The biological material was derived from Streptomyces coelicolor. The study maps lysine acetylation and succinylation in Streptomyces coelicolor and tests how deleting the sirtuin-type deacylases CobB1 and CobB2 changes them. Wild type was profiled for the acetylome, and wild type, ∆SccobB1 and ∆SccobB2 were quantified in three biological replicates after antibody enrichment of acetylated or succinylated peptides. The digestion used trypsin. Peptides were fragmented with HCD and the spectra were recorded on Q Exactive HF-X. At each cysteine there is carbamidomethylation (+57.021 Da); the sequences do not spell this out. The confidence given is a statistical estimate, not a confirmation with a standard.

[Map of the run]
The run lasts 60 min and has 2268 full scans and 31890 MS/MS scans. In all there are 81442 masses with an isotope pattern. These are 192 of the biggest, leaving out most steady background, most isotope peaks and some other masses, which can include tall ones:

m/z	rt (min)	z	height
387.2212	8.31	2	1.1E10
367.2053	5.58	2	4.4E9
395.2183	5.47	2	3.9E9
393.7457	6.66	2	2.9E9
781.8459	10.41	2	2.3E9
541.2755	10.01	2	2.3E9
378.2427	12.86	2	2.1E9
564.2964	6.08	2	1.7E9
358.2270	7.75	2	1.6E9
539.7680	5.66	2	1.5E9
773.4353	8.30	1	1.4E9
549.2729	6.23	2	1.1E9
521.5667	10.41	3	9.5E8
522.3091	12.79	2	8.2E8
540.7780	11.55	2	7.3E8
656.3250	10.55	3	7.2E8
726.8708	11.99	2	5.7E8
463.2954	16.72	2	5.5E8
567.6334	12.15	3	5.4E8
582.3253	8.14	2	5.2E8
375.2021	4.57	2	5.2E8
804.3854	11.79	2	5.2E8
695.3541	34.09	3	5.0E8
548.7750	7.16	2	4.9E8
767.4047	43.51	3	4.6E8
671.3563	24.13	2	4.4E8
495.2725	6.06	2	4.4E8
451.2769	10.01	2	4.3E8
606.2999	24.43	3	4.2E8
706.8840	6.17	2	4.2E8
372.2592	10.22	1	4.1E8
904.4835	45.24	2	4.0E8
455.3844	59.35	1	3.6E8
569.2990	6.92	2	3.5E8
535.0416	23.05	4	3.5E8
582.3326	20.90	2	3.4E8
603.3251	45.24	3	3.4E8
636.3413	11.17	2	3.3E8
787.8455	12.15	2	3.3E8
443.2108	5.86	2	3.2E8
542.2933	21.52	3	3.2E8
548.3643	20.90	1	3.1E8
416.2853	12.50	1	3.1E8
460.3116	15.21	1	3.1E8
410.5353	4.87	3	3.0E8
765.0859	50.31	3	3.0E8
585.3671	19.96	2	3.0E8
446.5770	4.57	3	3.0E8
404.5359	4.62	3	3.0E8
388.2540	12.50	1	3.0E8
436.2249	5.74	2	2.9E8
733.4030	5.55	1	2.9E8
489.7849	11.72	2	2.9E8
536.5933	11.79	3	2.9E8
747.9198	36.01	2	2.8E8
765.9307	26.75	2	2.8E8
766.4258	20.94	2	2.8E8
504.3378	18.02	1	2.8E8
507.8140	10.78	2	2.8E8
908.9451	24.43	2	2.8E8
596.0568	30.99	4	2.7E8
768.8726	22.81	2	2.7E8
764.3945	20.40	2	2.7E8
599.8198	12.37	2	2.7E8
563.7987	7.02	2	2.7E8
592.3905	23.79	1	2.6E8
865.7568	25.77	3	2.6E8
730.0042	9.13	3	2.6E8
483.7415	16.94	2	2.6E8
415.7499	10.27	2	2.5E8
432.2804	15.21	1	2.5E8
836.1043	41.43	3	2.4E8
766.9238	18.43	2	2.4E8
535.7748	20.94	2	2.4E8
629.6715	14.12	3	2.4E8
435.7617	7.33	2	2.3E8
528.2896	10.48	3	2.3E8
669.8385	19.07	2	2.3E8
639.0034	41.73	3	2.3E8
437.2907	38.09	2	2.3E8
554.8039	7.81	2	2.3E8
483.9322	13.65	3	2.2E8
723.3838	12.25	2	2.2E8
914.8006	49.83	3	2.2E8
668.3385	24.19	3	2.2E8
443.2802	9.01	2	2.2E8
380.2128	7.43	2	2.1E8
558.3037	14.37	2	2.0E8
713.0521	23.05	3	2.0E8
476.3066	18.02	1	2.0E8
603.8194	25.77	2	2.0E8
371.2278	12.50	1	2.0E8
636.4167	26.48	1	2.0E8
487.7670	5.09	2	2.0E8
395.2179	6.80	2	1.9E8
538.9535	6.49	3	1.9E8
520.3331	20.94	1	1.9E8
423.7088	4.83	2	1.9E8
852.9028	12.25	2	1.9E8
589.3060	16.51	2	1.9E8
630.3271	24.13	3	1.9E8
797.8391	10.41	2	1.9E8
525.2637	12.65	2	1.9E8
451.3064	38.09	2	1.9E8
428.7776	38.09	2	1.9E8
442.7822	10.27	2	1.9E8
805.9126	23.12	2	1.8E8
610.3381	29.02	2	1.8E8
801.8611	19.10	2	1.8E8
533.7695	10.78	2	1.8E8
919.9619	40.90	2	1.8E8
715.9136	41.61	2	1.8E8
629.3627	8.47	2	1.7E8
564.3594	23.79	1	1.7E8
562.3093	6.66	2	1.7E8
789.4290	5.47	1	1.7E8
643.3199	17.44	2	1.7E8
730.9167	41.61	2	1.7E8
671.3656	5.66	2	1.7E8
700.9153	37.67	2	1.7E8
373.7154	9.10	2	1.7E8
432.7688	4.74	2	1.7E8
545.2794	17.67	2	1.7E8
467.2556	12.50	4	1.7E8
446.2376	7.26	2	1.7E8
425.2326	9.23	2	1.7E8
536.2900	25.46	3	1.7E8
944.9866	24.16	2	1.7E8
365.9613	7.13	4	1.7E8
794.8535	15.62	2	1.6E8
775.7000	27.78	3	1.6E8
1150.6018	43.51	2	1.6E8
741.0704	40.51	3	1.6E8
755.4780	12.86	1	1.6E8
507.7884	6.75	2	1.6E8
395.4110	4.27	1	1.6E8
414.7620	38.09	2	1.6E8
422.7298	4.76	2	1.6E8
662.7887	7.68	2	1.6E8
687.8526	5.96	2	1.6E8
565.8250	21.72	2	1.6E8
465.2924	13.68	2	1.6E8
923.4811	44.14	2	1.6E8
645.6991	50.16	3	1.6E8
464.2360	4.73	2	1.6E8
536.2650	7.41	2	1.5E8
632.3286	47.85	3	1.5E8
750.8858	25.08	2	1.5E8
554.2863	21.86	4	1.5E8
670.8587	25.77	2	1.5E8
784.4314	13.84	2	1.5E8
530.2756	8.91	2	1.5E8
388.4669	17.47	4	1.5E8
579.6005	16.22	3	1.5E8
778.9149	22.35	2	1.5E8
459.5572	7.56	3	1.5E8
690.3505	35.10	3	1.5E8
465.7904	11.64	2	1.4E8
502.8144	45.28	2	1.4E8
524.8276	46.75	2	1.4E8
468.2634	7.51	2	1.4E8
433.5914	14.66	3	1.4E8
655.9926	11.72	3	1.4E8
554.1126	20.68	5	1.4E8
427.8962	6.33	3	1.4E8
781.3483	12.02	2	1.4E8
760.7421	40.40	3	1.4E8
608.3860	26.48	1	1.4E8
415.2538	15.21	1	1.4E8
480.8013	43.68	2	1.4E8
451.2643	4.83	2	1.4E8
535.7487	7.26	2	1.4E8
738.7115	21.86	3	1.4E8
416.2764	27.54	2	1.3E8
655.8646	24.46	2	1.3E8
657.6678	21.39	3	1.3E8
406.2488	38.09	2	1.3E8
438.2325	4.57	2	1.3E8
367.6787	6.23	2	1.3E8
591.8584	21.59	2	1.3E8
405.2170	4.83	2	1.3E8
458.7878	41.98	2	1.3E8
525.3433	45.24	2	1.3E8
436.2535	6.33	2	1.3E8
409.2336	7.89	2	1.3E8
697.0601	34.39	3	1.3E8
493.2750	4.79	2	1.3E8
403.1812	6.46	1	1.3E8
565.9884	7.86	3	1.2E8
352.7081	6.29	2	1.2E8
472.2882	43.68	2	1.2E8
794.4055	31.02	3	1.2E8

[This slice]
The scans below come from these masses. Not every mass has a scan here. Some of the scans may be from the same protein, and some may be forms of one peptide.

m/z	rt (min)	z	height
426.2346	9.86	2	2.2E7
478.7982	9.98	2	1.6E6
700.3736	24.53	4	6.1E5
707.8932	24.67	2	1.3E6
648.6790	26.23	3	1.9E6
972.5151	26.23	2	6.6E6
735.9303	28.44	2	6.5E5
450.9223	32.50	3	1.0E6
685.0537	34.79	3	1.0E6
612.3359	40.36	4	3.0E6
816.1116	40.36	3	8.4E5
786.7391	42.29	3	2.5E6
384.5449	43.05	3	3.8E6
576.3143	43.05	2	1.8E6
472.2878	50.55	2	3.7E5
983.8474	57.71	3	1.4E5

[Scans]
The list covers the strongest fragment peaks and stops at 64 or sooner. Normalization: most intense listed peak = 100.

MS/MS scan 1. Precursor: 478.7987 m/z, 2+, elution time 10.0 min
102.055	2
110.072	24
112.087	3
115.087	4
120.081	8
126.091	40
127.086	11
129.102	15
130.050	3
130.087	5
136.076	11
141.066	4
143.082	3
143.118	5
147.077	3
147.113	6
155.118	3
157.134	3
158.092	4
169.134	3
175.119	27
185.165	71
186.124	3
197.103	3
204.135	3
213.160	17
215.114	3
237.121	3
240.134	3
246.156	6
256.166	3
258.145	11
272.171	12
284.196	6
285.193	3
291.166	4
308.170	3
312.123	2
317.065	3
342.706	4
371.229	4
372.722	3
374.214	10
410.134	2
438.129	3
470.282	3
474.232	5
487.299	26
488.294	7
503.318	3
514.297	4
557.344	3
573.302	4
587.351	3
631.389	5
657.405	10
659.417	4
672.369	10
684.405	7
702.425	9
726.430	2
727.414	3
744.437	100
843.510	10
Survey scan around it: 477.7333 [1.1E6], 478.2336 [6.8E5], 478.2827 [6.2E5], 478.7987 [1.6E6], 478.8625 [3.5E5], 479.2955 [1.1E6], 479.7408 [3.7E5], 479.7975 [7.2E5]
Marked peaks:
  175.119 y1
  246.156 y2
  374.214 y3
  487.299 y4
  657.405 y5
  744.437 y6
  372.722 y6(2+)
  843.510 y7
  213.160 b2
  158.092 y1-17
  726.430 y6-18
  727.414 y6-17
  185.165 a2
  470.282 precursor-17(2+)
  240.134 internal-SK[Acetyl]-18
  258.145 internal-SK[Acetyl]
  284.196 internal-K[Acetyl]L
  371.229 internal-SK[Acetyl]L
  112.087 immonium R-17
  126.091 immonium K(ac)-17
  143.118 immonium K(ac)
Best match: LVSK[Acetyl]LQAR - 99%
From: Lipoprotein (SCO0996, Q9EX42)

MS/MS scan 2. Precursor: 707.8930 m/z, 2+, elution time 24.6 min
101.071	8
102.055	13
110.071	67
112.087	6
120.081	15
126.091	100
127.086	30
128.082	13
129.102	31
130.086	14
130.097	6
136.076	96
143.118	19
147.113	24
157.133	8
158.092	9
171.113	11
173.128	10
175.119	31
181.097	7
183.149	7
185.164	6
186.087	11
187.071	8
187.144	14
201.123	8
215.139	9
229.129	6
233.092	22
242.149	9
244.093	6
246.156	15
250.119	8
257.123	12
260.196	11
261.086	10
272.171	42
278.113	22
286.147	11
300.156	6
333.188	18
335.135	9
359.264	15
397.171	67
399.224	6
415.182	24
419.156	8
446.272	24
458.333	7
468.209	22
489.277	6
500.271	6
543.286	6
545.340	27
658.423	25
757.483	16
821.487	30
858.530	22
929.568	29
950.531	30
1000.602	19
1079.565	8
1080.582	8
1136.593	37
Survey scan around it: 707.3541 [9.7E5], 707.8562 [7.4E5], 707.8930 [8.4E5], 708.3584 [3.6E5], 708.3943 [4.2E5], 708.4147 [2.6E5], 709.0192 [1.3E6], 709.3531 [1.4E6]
Marked peaks:
  147.113 y1
  260.196 y2
  359.264 y3
  458.333 y4
  757.483 y7
  858.530 y8
  929.568 y9
  1000.602 y10
  415.182 b3
  129.102 y1-18
  130.086 y1-17
  397.171 b3-18
  468.209 b4-18
  102.055 a1
  300.156 internal-GEL
  399.224 internal-GELV
  126.091 immonium K(ac)-17
  143.118 immonium K(ac)
Best match: EDK[Acetyl]AATGELVVLK - 99%
From: ABC-type polar-amino-acid transporter (gluA, O50495)
Probably mixed in: YNGEEYLVLSAR, charge 2, m/z 707.35; its peaks: y1 175.119, y2 246.156, b2 278.113, y3 333.188, b3 335.135, y4 446.272, y5 545.340, y6 658.423, y7 821.487, y8 950.531, y9 1079.565, y10 1136.593

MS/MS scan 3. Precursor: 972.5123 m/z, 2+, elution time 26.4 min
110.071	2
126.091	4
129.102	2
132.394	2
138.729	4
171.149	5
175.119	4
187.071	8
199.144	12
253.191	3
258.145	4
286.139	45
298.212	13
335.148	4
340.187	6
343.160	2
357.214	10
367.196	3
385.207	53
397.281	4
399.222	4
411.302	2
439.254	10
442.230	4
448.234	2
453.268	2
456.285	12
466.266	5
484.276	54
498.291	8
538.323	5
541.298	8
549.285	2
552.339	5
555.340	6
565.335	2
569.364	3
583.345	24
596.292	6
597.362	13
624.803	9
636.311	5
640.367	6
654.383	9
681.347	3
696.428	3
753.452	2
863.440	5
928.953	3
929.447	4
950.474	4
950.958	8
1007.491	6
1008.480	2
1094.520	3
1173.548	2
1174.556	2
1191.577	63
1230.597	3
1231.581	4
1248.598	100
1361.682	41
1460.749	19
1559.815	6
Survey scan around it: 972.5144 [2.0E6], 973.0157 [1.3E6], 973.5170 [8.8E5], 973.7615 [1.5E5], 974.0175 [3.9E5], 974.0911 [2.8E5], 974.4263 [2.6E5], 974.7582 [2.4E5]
Marked peaks:
  175.119 y1
  335.148 y2
  448.234 y3
  549.285 y4
  636.311 y5
  863.440 y7
  950.474 y8
  1007.491 y9
  1094.520 y10
  1191.577 y11
  596.292 y11(2+)
  1248.598 y12
  624.803 y12(2+)
  1361.682 y13
  681.347 y13(2+)
  1460.749 y14
  1559.815 y15
  187.071 b2
  286.139 b3
  385.207 b4
  484.276 b5
  583.345 b6
  696.428 b7
  753.452 b8
  1174.556 y11-17
  1230.597 y12-18
  1231.581 y12-17
  367.196 b4-18
  466.266 b5-18
  565.335 b6-18
  258.145 a3
  357.214 a4
  171.149 internal-VV-28
  199.144 internal-VV
  298.212 internal-VVV
  397.281 internal-VVVV
  126.091 immonium K(ac)-17
Best match: GEVVVVIGPSGSGK[Acetyl]STLCR - 99%
From: ABC-type polar-amino-acid transporter (gluA, O50495)

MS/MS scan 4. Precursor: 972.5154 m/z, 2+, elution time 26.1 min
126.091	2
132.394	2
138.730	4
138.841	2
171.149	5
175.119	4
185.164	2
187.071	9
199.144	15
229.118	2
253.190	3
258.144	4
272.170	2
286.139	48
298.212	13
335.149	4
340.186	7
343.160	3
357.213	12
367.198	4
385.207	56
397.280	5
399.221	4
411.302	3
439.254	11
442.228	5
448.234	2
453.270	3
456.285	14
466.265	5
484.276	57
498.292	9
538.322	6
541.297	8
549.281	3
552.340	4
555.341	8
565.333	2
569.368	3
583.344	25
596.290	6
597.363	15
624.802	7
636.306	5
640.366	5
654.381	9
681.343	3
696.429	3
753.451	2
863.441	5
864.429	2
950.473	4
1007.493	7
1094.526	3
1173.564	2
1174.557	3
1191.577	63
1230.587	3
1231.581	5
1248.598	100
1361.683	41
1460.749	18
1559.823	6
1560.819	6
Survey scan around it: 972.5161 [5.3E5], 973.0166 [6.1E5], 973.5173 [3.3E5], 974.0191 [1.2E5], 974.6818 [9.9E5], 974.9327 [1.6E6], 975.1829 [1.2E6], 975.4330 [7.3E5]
Same precursor as scan 3 and at about the same time. The peaks in common include scan 3's y11, y11(2+), y12, y12(2+), y13, y13(2+), y14 and y15.
Marked peaks:
  175.119 y1
  335.149 y2
  448.234 y3
  549.281 y4
  636.306 y5
  863.441 y7
  950.473 y8
  1007.493 y9
  1094.526 y10
  1191.577 y11
  596.290 y11(2+)
  1248.598 y12
  624.802 y12(2+)
  1361.683 y13
  681.343 y13(2+)
  1460.749 y14
  1559.823 y15
  187.071 b2
  286.139 b3
  385.207 b4
  484.276 b5
  583.344 b6
  696.429 b7
  753.451 b8
  1173.564 y11-18
  1174.557 y11-17
  1230.587 y12-18
  1231.581 y12-17
  367.198 b4-18
  466.265 b5-18
  565.333 b6-18
  258.144 a3
  357.213 a4
  456.285 a5
  171.149 internal-VV-28
  199.144 internal-VV
  229.118 internal-EV
  298.212 internal-VVV
  397.280 internal-VVVV
  126.091 immonium K(ac)-17
  1560.819 y15 isotope
Best match: GEVVVVIGPSGSGK[Acetyl]STLCR - 99%
From: ABC-type polar-amino-acid transporter (gluA, O50495)

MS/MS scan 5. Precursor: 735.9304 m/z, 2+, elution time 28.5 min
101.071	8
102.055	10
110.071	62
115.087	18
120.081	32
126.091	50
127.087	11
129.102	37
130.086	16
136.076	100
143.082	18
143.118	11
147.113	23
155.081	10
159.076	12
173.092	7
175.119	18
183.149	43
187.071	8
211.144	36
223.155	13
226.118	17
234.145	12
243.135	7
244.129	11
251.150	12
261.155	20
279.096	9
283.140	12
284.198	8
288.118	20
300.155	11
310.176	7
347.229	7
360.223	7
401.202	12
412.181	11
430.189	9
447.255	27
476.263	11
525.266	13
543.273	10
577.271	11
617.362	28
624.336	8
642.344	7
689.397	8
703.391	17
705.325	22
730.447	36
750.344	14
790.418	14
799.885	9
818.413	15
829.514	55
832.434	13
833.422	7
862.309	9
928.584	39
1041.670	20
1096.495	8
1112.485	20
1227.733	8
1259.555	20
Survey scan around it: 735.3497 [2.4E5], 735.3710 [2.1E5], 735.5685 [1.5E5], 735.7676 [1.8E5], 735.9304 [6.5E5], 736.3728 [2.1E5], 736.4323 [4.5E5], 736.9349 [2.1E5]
Marked peaks:
  147.113 y1
  261.155 y2
  360.223 y3
  447.255 y4
  617.362 y5
  730.447 y6
  829.514 y7
  928.584 y8
  1041.670 y9
  1227.733 y11
  143.082 b2
  244.129 b3
  430.189 b5
  543.273 b6
  642.344 b7
  129.102 y1-18
  130.086 y1-17
  226.118 b3-18
  283.140 b4-18
  412.181 b5-18
  525.266 b6-18
  624.336 b7-18
  115.087 a2
  288.118 internal-TGE
  300.155 internal-GEL
  401.202 internal-TGEL
  102.055 immonium E
  126.091 immonium K(ac)-17
  143.118 immonium K(ac)
Best match: AATGELVVLK[Acetyl]SVNK - 99%
From: ABC-type polar-amino-acid transporter (gluA, O50495)

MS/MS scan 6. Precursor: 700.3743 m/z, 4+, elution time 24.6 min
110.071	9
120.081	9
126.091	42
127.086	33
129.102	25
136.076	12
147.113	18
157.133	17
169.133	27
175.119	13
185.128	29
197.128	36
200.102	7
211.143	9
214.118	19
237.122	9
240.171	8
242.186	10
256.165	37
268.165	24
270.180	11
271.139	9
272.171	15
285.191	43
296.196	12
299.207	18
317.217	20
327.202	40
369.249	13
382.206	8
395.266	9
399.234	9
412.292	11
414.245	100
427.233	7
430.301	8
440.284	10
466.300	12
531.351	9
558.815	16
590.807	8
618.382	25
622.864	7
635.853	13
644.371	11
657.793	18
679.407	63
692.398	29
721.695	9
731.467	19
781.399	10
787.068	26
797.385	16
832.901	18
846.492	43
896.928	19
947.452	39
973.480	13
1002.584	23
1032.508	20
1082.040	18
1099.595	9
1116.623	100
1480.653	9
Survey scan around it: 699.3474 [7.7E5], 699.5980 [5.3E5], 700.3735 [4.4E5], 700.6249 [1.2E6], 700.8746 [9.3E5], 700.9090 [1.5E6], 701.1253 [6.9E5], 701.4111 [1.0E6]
Marked peaks:
  175.119 y1
  414.245 y4
  427.233 y8(2+)
  797.385 y15(2+)
  832.901 y16(2+)
  896.928 y17(2+)
  947.452 y18(2+)
  1032.508 y19(2+)
  1082.040 y20(2+)
  721.695 y20(3+)
  787.068 y22(3+)
  185.128 b2
  256.165 b3
  327.202 b4
  440.284 b5
  157.133 a2
  299.207 a4
  412.292 a5
  214.118 internal-AAA
  296.196 internal-PVV
  369.249 internal-VVK[Acetyl]
  466.300 internal-PVVK[Acetyl]
  110.071 immonium H
  126.091 immonium K(ac)-17
Best match: LAAALPVVK[Acetyl]TQASCAVHADRPADPAAR - 99%
From: Xylose isomerase-like TIM barrel domain-containing protein (SCO3238, Q9Z4Z3)

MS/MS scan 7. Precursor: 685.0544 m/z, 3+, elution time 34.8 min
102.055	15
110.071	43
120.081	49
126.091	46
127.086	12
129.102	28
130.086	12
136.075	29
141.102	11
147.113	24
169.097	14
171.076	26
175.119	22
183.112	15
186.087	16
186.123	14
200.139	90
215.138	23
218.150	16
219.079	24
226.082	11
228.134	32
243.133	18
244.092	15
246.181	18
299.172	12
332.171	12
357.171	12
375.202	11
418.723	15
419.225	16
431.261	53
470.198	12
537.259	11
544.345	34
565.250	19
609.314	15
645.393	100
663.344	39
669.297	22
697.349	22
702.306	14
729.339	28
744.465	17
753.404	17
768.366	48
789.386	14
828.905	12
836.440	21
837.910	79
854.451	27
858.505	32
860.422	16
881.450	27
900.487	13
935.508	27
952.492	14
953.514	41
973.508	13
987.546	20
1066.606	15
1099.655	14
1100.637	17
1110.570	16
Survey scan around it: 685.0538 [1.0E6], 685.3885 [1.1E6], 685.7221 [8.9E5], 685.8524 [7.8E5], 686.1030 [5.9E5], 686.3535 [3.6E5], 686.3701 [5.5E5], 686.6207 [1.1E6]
Marked peaks:
  147.113 y1
  246.181 y2
  431.261 y4
  544.345 y5
  645.393 y6
  744.465 y7
  858.505 y8
  987.546 y9
  1100.637 y10
  228.134 b2
  375.202 b3
  753.404 b6
  854.451 b7
  953.514 b8
  1066.606 b9
  129.102 y1-18
  130.086 y1-17
  836.440 b7-18
  418.723 b7-18(2+)
  935.508 b8-18
  200.139 a2
  186.087 internal-GQ
  215.138 internal-TL
  226.082 internal-EN-18
  243.133 internal-LE
  244.092 internal-EN
  299.172 internal-LGQ
  102.055 immonium E
  110.071 immonium H
  120.081 immonium F
  126.091 immonium K(ac)-17
  419.225 b7-18(2+) isotope
Best match: NLFAHK[Acetyl]TVLENVTLGQVK - 99%
From: ABC-type polar-amino-acid transporter (gluA, O50495)

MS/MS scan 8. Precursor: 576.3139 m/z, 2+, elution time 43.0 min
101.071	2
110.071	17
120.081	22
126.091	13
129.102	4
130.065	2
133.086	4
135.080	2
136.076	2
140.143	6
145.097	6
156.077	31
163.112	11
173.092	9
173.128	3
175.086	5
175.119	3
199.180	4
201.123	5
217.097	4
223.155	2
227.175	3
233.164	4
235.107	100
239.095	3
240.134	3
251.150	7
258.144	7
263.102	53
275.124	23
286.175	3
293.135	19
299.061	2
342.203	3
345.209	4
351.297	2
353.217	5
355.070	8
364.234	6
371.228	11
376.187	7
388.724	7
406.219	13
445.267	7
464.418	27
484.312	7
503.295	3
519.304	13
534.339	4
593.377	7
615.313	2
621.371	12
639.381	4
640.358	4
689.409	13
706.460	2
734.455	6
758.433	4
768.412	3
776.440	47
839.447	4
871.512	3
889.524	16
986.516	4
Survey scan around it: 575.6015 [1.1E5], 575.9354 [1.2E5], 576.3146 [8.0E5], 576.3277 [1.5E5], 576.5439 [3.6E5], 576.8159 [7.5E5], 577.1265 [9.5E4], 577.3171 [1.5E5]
Marked peaks:
  156.077 y1
  293.135 y2
  406.219 y3
  519.304 y4
  689.409 y5
  345.209 y5(2+)
  776.440 y6
  388.724 y6(2+)
  889.524 y7
  445.267 y7(2+)
  263.102 b2
  376.187 b3
  275.124 y2-18
  758.433 y6-18
  871.512 y7-18
  615.313 b5-18
  235.107 a2
  173.128 internal-LS-28
  199.180 internal-IL-28
  201.123 internal-LS
  223.155 internal-LH-28
  227.175 internal-IL
  240.134 internal-SK[Acetyl]-18
  251.150 internal-LH
  258.144 internal-SK[Acetyl]
  353.217 internal-LSK[Acetyl]-18
  364.234 internal-ILH
  371.228 internal-LSK[Acetyl]
  484.312 internal-LSK[Acetyl]I
  534.339 internal-K[Acetyl]ILH
  110.071 immonium H
  120.081 immonium F
  126.091 immonium K(ac)-17
Best match: DFLSK[Acetyl]ILHH - 99%
From: ABC-type polar-amino-acid transporter (gluA, O50495)

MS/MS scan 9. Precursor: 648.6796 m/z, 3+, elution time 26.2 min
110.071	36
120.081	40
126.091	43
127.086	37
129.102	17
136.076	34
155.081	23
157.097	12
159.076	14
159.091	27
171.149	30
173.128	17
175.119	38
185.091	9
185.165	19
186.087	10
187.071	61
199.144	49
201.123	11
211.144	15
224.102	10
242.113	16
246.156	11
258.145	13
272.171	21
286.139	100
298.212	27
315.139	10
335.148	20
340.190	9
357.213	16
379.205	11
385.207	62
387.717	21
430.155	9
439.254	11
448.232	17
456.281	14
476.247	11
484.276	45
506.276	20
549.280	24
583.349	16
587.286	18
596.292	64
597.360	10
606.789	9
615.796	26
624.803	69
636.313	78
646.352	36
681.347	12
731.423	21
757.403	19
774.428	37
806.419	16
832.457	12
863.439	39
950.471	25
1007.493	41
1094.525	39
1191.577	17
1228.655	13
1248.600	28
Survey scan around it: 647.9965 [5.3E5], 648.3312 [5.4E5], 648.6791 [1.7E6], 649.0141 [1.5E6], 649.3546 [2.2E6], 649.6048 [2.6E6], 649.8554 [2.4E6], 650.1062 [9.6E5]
The same neutral mass as scan 4, at another charge and at about the same time. Recurring here: that scan's y8, y9, y10, y11, y11(2+), y12, y12(2+) and y13(2+).
Marked peaks:
  175.119 y1
  335.148 y2
  448.232 y3
  549.280 y4
  636.313 y5
  806.419 y6
  863.439 y7
  950.471 y8
  1007.493 y9
  1094.525 y10
  1191.577 y11
  596.292 y11(2+)
  1248.600 y12
  624.803 y12(2+)
  681.347 y13(2+)
  187.071 b2
  286.139 b3
  385.207 b4
  484.276 b5
  583.349 b6
  587.286 y11-18(2+)
  615.796 y12-18(2+)
  646.352 b14-17(2+)
  159.076 a2
  258.145 a3
  357.213 a4
  456.281 a5
  127.086 internal-GP-28
  155.081 internal-GP
  157.097 internal-PS-28
  171.149 internal-VV-28
  185.091 internal-PS
  199.144 internal-VV
  224.102 internal-GPS-18
  242.113 internal-GPS
  298.212 internal-VVV
  126.091 immonium K(ac)-17
Best match: GEVVVVIGPSGSGK[Acetyl]STLCR - 99%
From: ABC-type polar-amino-acid transporter (gluA, O50495)

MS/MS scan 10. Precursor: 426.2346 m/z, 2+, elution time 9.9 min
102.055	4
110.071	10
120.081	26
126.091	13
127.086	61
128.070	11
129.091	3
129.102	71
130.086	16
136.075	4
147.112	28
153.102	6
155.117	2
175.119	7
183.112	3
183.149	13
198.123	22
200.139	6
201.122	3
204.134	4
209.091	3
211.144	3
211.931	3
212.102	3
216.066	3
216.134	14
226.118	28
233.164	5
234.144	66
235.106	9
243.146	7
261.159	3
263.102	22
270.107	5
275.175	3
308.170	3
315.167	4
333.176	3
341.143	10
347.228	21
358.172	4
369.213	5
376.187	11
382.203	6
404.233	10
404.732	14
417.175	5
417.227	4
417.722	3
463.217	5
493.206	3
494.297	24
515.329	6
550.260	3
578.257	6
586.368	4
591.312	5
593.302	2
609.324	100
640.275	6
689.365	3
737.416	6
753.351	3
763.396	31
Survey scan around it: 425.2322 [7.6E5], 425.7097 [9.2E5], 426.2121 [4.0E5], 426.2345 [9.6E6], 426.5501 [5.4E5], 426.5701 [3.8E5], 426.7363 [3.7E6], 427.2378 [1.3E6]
Marked peaks:
  147.112 y1
  234.144 y2
  347.228 y3
  494.297 y4
  609.324 y5
  737.416 y6
  369.213 y6(2+)
  243.146 b2
  358.172 b3
  129.102 y1-18
  130.086 y1-17
  216.134 y2-18
  591.312 y5-18
  226.118 b2-17
  341.143 b3-17
  417.227 precursor-18(2+)
  417.722 precursor-17(2+)
  183.112 internal-LS-18
  201.122 internal-LS
  233.164 internal-FL-28
  235.106 internal-DF-28
  261.159 internal-FL
  263.102 internal-DF
  376.187 internal-DFL
  463.217 internal-DFLS
  120.081 immonium F
Best match: [Carbamyl]-AKDFLSK - 70% / AK[Carbamyl]DFLSK - 20%
From: ABC-type polar-amino-acid transporter (gluA, O50495)

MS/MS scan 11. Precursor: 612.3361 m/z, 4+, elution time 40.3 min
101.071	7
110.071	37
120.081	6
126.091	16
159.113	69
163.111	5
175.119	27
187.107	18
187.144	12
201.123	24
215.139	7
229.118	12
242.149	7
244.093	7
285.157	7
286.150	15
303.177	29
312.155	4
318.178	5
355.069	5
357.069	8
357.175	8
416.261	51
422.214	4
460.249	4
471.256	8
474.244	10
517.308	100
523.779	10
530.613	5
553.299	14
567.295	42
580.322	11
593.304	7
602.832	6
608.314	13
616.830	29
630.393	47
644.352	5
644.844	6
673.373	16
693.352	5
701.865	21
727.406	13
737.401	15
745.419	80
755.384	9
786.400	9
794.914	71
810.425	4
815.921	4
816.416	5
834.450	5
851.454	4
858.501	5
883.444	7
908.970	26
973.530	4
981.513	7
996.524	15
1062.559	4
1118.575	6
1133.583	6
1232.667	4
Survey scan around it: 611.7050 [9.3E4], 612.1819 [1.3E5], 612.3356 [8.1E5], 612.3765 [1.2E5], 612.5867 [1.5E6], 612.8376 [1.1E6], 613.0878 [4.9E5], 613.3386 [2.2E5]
Marked peaks:
  175.119 y1
  303.177 y2
  416.261 y3
  517.308 y4
  630.393 y5
  745.419 y6
  858.501 y7
  973.530 y8
  187.107 b2
  471.256 b4
  608.314 b5
  755.384 b6
  883.444 b8
  996.524 b9
  1133.583 b10
  567.295 b10(2+)
  616.830 b11(2+)
  673.373 b12(2+)
  737.401 b13(2+)
  794.914 b14(2+)
  851.454 b15(2+)
  908.970 b16(2+)
  286.150 y2-17
  727.406 y6-18
  786.400 b14-17(2+)
  159.113 a2
  580.322 a5
  187.144 internal-LT-28
  201.123 internal-DI-28
  215.139 internal-LT
  229.118 internal-DI
  242.149 internal-LQ
  244.093 internal-QD
  285.157 internal-NK[Acetyl]
  357.175 internal-LQD
  422.214 internal-NK[Acetyl]H
  101.071 immonium Q
  110.071 immonium H
  120.081 immonium F
  126.091 immonium K(ac)-17
Best match: SVNK[Acetyl]HFGALHVLQDIDLTIQR - 99%
From: ABC-type polar-amino-acid transporter (gluA, O50495)

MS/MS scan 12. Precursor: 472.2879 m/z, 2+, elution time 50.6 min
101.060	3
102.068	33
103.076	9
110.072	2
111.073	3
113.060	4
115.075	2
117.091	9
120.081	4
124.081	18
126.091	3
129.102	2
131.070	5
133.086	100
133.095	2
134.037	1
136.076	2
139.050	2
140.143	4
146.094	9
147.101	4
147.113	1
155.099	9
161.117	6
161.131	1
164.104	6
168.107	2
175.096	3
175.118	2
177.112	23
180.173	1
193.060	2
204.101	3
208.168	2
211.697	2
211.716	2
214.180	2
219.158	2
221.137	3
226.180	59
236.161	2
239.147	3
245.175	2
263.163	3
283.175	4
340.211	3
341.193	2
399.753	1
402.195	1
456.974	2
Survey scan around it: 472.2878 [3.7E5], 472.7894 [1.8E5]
Marked peaks: no assignments
Best match: no confident match

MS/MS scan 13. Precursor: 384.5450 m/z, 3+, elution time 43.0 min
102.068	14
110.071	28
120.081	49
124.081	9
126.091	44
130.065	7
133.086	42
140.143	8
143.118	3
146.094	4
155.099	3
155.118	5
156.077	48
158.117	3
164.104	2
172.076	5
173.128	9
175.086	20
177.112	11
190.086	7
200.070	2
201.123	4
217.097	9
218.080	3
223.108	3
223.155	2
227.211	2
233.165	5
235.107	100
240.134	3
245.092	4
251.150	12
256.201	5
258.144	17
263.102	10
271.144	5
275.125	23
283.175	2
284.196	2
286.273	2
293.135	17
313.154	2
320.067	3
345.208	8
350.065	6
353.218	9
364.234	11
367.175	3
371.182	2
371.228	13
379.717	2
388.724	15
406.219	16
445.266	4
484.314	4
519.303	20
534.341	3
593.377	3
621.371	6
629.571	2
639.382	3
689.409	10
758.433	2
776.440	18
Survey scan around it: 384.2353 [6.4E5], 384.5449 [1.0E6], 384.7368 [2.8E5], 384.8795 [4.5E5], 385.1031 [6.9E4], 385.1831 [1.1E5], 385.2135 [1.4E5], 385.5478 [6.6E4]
Same neutral mass as scan 8, at another charge and at about the same time. Recurring here: that scan's y2, y3, y4, y5, y5(2+), y6, y6(2+) and y7(2+).
Marked peaks:
  156.077 y1
  293.135 y2
  406.219 y3
  519.303 y4
  689.409 y5
  345.208 y5(2+)
  776.440 y6
  388.724 y6(2+)
  445.266 y7(2+)
  263.102 b2
  275.125 y2-18
  758.433 y6-18
  379.717 y6-18(2+)
  245.092 b2-18
  235.107 a2
  173.128 internal-LS-28
  201.123 internal-LS
  223.155 internal-LH-28
  240.134 internal-SK[Acetyl]-18
  251.150 internal-LH
  256.201 internal-K[Acetyl]I-28
  258.144 internal-SK[Acetyl]
  284.196 internal-K[Acetyl]I
  353.218 internal-LSK[Acetyl]-18
  364.234 internal-ILH
  371.228 internal-LSK[Acetyl]
  484.314 internal-LSK[Acetyl]I
  534.341 internal-K[Acetyl]ILH
  110.071 immonium H
  120.081 immonium F
  126.091 immonium K(ac)-17
  143.118 immonium K(ac)
Best match: DFLSK[Acetyl]ILHH - 99%
From: ABC-type polar-amino-acid transporter (gluA, O50495)

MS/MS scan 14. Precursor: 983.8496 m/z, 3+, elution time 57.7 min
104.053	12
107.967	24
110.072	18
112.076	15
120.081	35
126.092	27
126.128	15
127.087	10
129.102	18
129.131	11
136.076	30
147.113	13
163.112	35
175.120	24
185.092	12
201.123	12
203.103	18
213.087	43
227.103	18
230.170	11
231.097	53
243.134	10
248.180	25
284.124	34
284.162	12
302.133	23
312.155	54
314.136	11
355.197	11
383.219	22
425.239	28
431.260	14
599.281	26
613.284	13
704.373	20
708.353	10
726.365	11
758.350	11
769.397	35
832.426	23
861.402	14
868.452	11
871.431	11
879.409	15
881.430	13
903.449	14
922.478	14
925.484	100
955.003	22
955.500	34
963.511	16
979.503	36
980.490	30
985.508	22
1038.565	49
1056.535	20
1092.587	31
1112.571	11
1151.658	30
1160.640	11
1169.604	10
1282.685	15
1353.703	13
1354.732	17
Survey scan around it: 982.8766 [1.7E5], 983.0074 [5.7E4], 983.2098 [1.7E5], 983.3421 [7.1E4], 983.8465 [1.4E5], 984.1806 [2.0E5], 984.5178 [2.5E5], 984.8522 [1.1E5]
Marked peaks:
  175.120 y1
  383.219 y3
  599.281 y5
  769.397 y6
  868.452 y7
  925.484 y8
  1038.565 y9
  1151.658 y10
  1282.685 y11
  955.003 y17(2+)
  1112.571 y20(2+)
  231.097 b2
  302.133 b3
  613.284 b6
  726.365 b7
  213.087 b2-18
  284.124 b3-18
  708.353 b7-18
  922.478 b9-18
  203.103 a2
  201.123 internal-SL
  227.103 internal-PE
  243.134 internal-LE
  312.155 internal-PDV
  314.136 internal-PES
  425.239 internal-PDVL
  104.053 immonium M
  110.072 immonium H
  126.092 immonium K(ac)-17
  955.500 y17(2+) isotope
Best match: TEAPDVLLTTPESLEAMLIGVK[Acetyl]TDHAR - 99%
From: ATP-dependent helicase (SCO6640, O86686)

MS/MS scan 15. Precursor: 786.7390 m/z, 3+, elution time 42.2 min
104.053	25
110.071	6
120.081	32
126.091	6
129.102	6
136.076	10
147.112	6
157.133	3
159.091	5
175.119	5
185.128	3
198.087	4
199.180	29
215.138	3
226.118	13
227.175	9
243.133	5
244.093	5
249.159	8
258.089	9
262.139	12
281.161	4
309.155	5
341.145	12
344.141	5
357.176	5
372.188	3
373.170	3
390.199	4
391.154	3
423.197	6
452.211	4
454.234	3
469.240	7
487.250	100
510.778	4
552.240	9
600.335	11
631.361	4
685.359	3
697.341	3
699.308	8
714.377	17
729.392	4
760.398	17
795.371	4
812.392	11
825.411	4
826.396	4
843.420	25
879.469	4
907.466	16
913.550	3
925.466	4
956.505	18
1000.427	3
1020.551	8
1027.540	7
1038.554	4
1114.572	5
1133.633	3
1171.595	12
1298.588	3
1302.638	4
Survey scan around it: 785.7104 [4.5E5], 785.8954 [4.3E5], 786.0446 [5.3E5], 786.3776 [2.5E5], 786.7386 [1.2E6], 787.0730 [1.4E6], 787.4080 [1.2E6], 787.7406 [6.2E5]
Marked peaks: no assignments
Best match: unknown

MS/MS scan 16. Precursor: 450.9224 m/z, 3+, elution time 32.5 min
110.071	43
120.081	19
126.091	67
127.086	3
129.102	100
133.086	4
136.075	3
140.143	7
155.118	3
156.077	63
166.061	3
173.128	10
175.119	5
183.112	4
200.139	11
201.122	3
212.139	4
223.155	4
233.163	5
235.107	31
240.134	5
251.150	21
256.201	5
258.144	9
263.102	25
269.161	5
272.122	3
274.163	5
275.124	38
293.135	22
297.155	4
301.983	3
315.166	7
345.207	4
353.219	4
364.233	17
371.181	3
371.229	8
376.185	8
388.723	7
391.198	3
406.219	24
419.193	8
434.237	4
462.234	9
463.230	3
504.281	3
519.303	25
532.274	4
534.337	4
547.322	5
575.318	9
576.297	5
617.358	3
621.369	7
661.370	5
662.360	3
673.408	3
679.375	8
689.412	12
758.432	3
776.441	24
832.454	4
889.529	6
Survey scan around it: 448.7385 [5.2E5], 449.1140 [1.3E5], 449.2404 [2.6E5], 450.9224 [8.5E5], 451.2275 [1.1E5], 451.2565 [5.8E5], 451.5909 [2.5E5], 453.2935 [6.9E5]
Compared with scan 8, the neutral mass is about 199.13 Da heavier. Recurring here: scan 8's y2, y3, y4, y5, y5(2+), y6, y6(2+) and y7. Moved by the same mass: scan 8's b2 to 462.234 (b4 here), b3 to 575.318 (b5 here).
Marked peaks:
  156.077 y1
  293.135 y2
  406.219 y3
  519.303 y4
  689.412 y5
  345.207 y5(2+)
  776.441 y6
  388.723 y6(2+)
  889.529 y7
  200.139 b2
  315.166 b3
  462.234 b4
  575.318 b5
  832.454 b7
  275.124 y2-18
  758.432 y6-18
  183.112 b2-17
  297.155 b3-18
  434.237 a4
  547.322 a5
  353.219 internal-LSK[Acetyl]-18
  364.233 internal-ILH
  371.229 internal-LSK[Acetyl]
  376.185 internal-DFL
  391.198 internal-KDF
  504.281 internal-KDFL
  534.337 internal-K[Acetyl]ILH
  110.071 immonium H
  120.081 immonium F
  126.091 immonium K(ac)-17
Best match: AKDFLSK[Acetyl]ILHH - 99%
From: ABC-type polar-amino-acid transporter (gluA, O50495)

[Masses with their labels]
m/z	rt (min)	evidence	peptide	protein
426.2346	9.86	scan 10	[Carbamyl]-AKDFLSK (site uncertain)	gluA
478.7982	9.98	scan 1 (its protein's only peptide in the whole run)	LVSK[Acetyl]LQAR	Lipoprotein (Q9EX42) (rests on one peptide)
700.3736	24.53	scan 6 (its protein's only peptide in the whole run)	LAAALPVVK[Acetyl]TQASCAVHADRPADPAAR	Xylose isomerase-like TIM barrel domain-containing protein (Q9Z4Z3) (rests on one peptide)
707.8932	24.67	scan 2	EDK[Acetyl]AATGELVVLK	gluA
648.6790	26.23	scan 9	GEVVVVIGPSGSGK[Acetyl]STLCR	gluA
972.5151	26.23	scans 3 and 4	GEVVVVIGPSGSGK[Acetyl]STLCR	gluA
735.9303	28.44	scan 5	AATGELVVLK[Acetyl]SVNK	gluA
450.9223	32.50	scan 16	AKDFLSK[Acetyl]ILHH	gluA
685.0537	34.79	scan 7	NLFAHK[Acetyl]TVLENVTLGQVK	gluA
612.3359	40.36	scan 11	SVNK[Acetyl]HFGALHVLQDIDLTIQR	gluA
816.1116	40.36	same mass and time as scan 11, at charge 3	SVNK[Acetyl]HFGALHVLQDIDLTIQR	gluA
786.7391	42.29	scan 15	unknown	-
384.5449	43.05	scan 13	DFLSK[Acetyl]ILHH	gluA
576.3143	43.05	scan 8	DFLSK[Acetyl]ILHH	gluA
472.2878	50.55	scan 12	unknown	-
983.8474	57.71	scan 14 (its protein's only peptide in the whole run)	TEAPDVLLTTPESLEAMLIGVK[Acetyl]TDHAR	ATP-dependent helicase (O86686) (rests on one peptide)

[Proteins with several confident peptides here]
- Scans 2, 3, 4, 5, 7, 8, 9, 10, 11, 13 and 16: 8 peptides of ABC-type polar-amino-acid transporter (gluA, O50495). These scans cover residues 9-61, 103-120 and 248-258 of its 258 residues.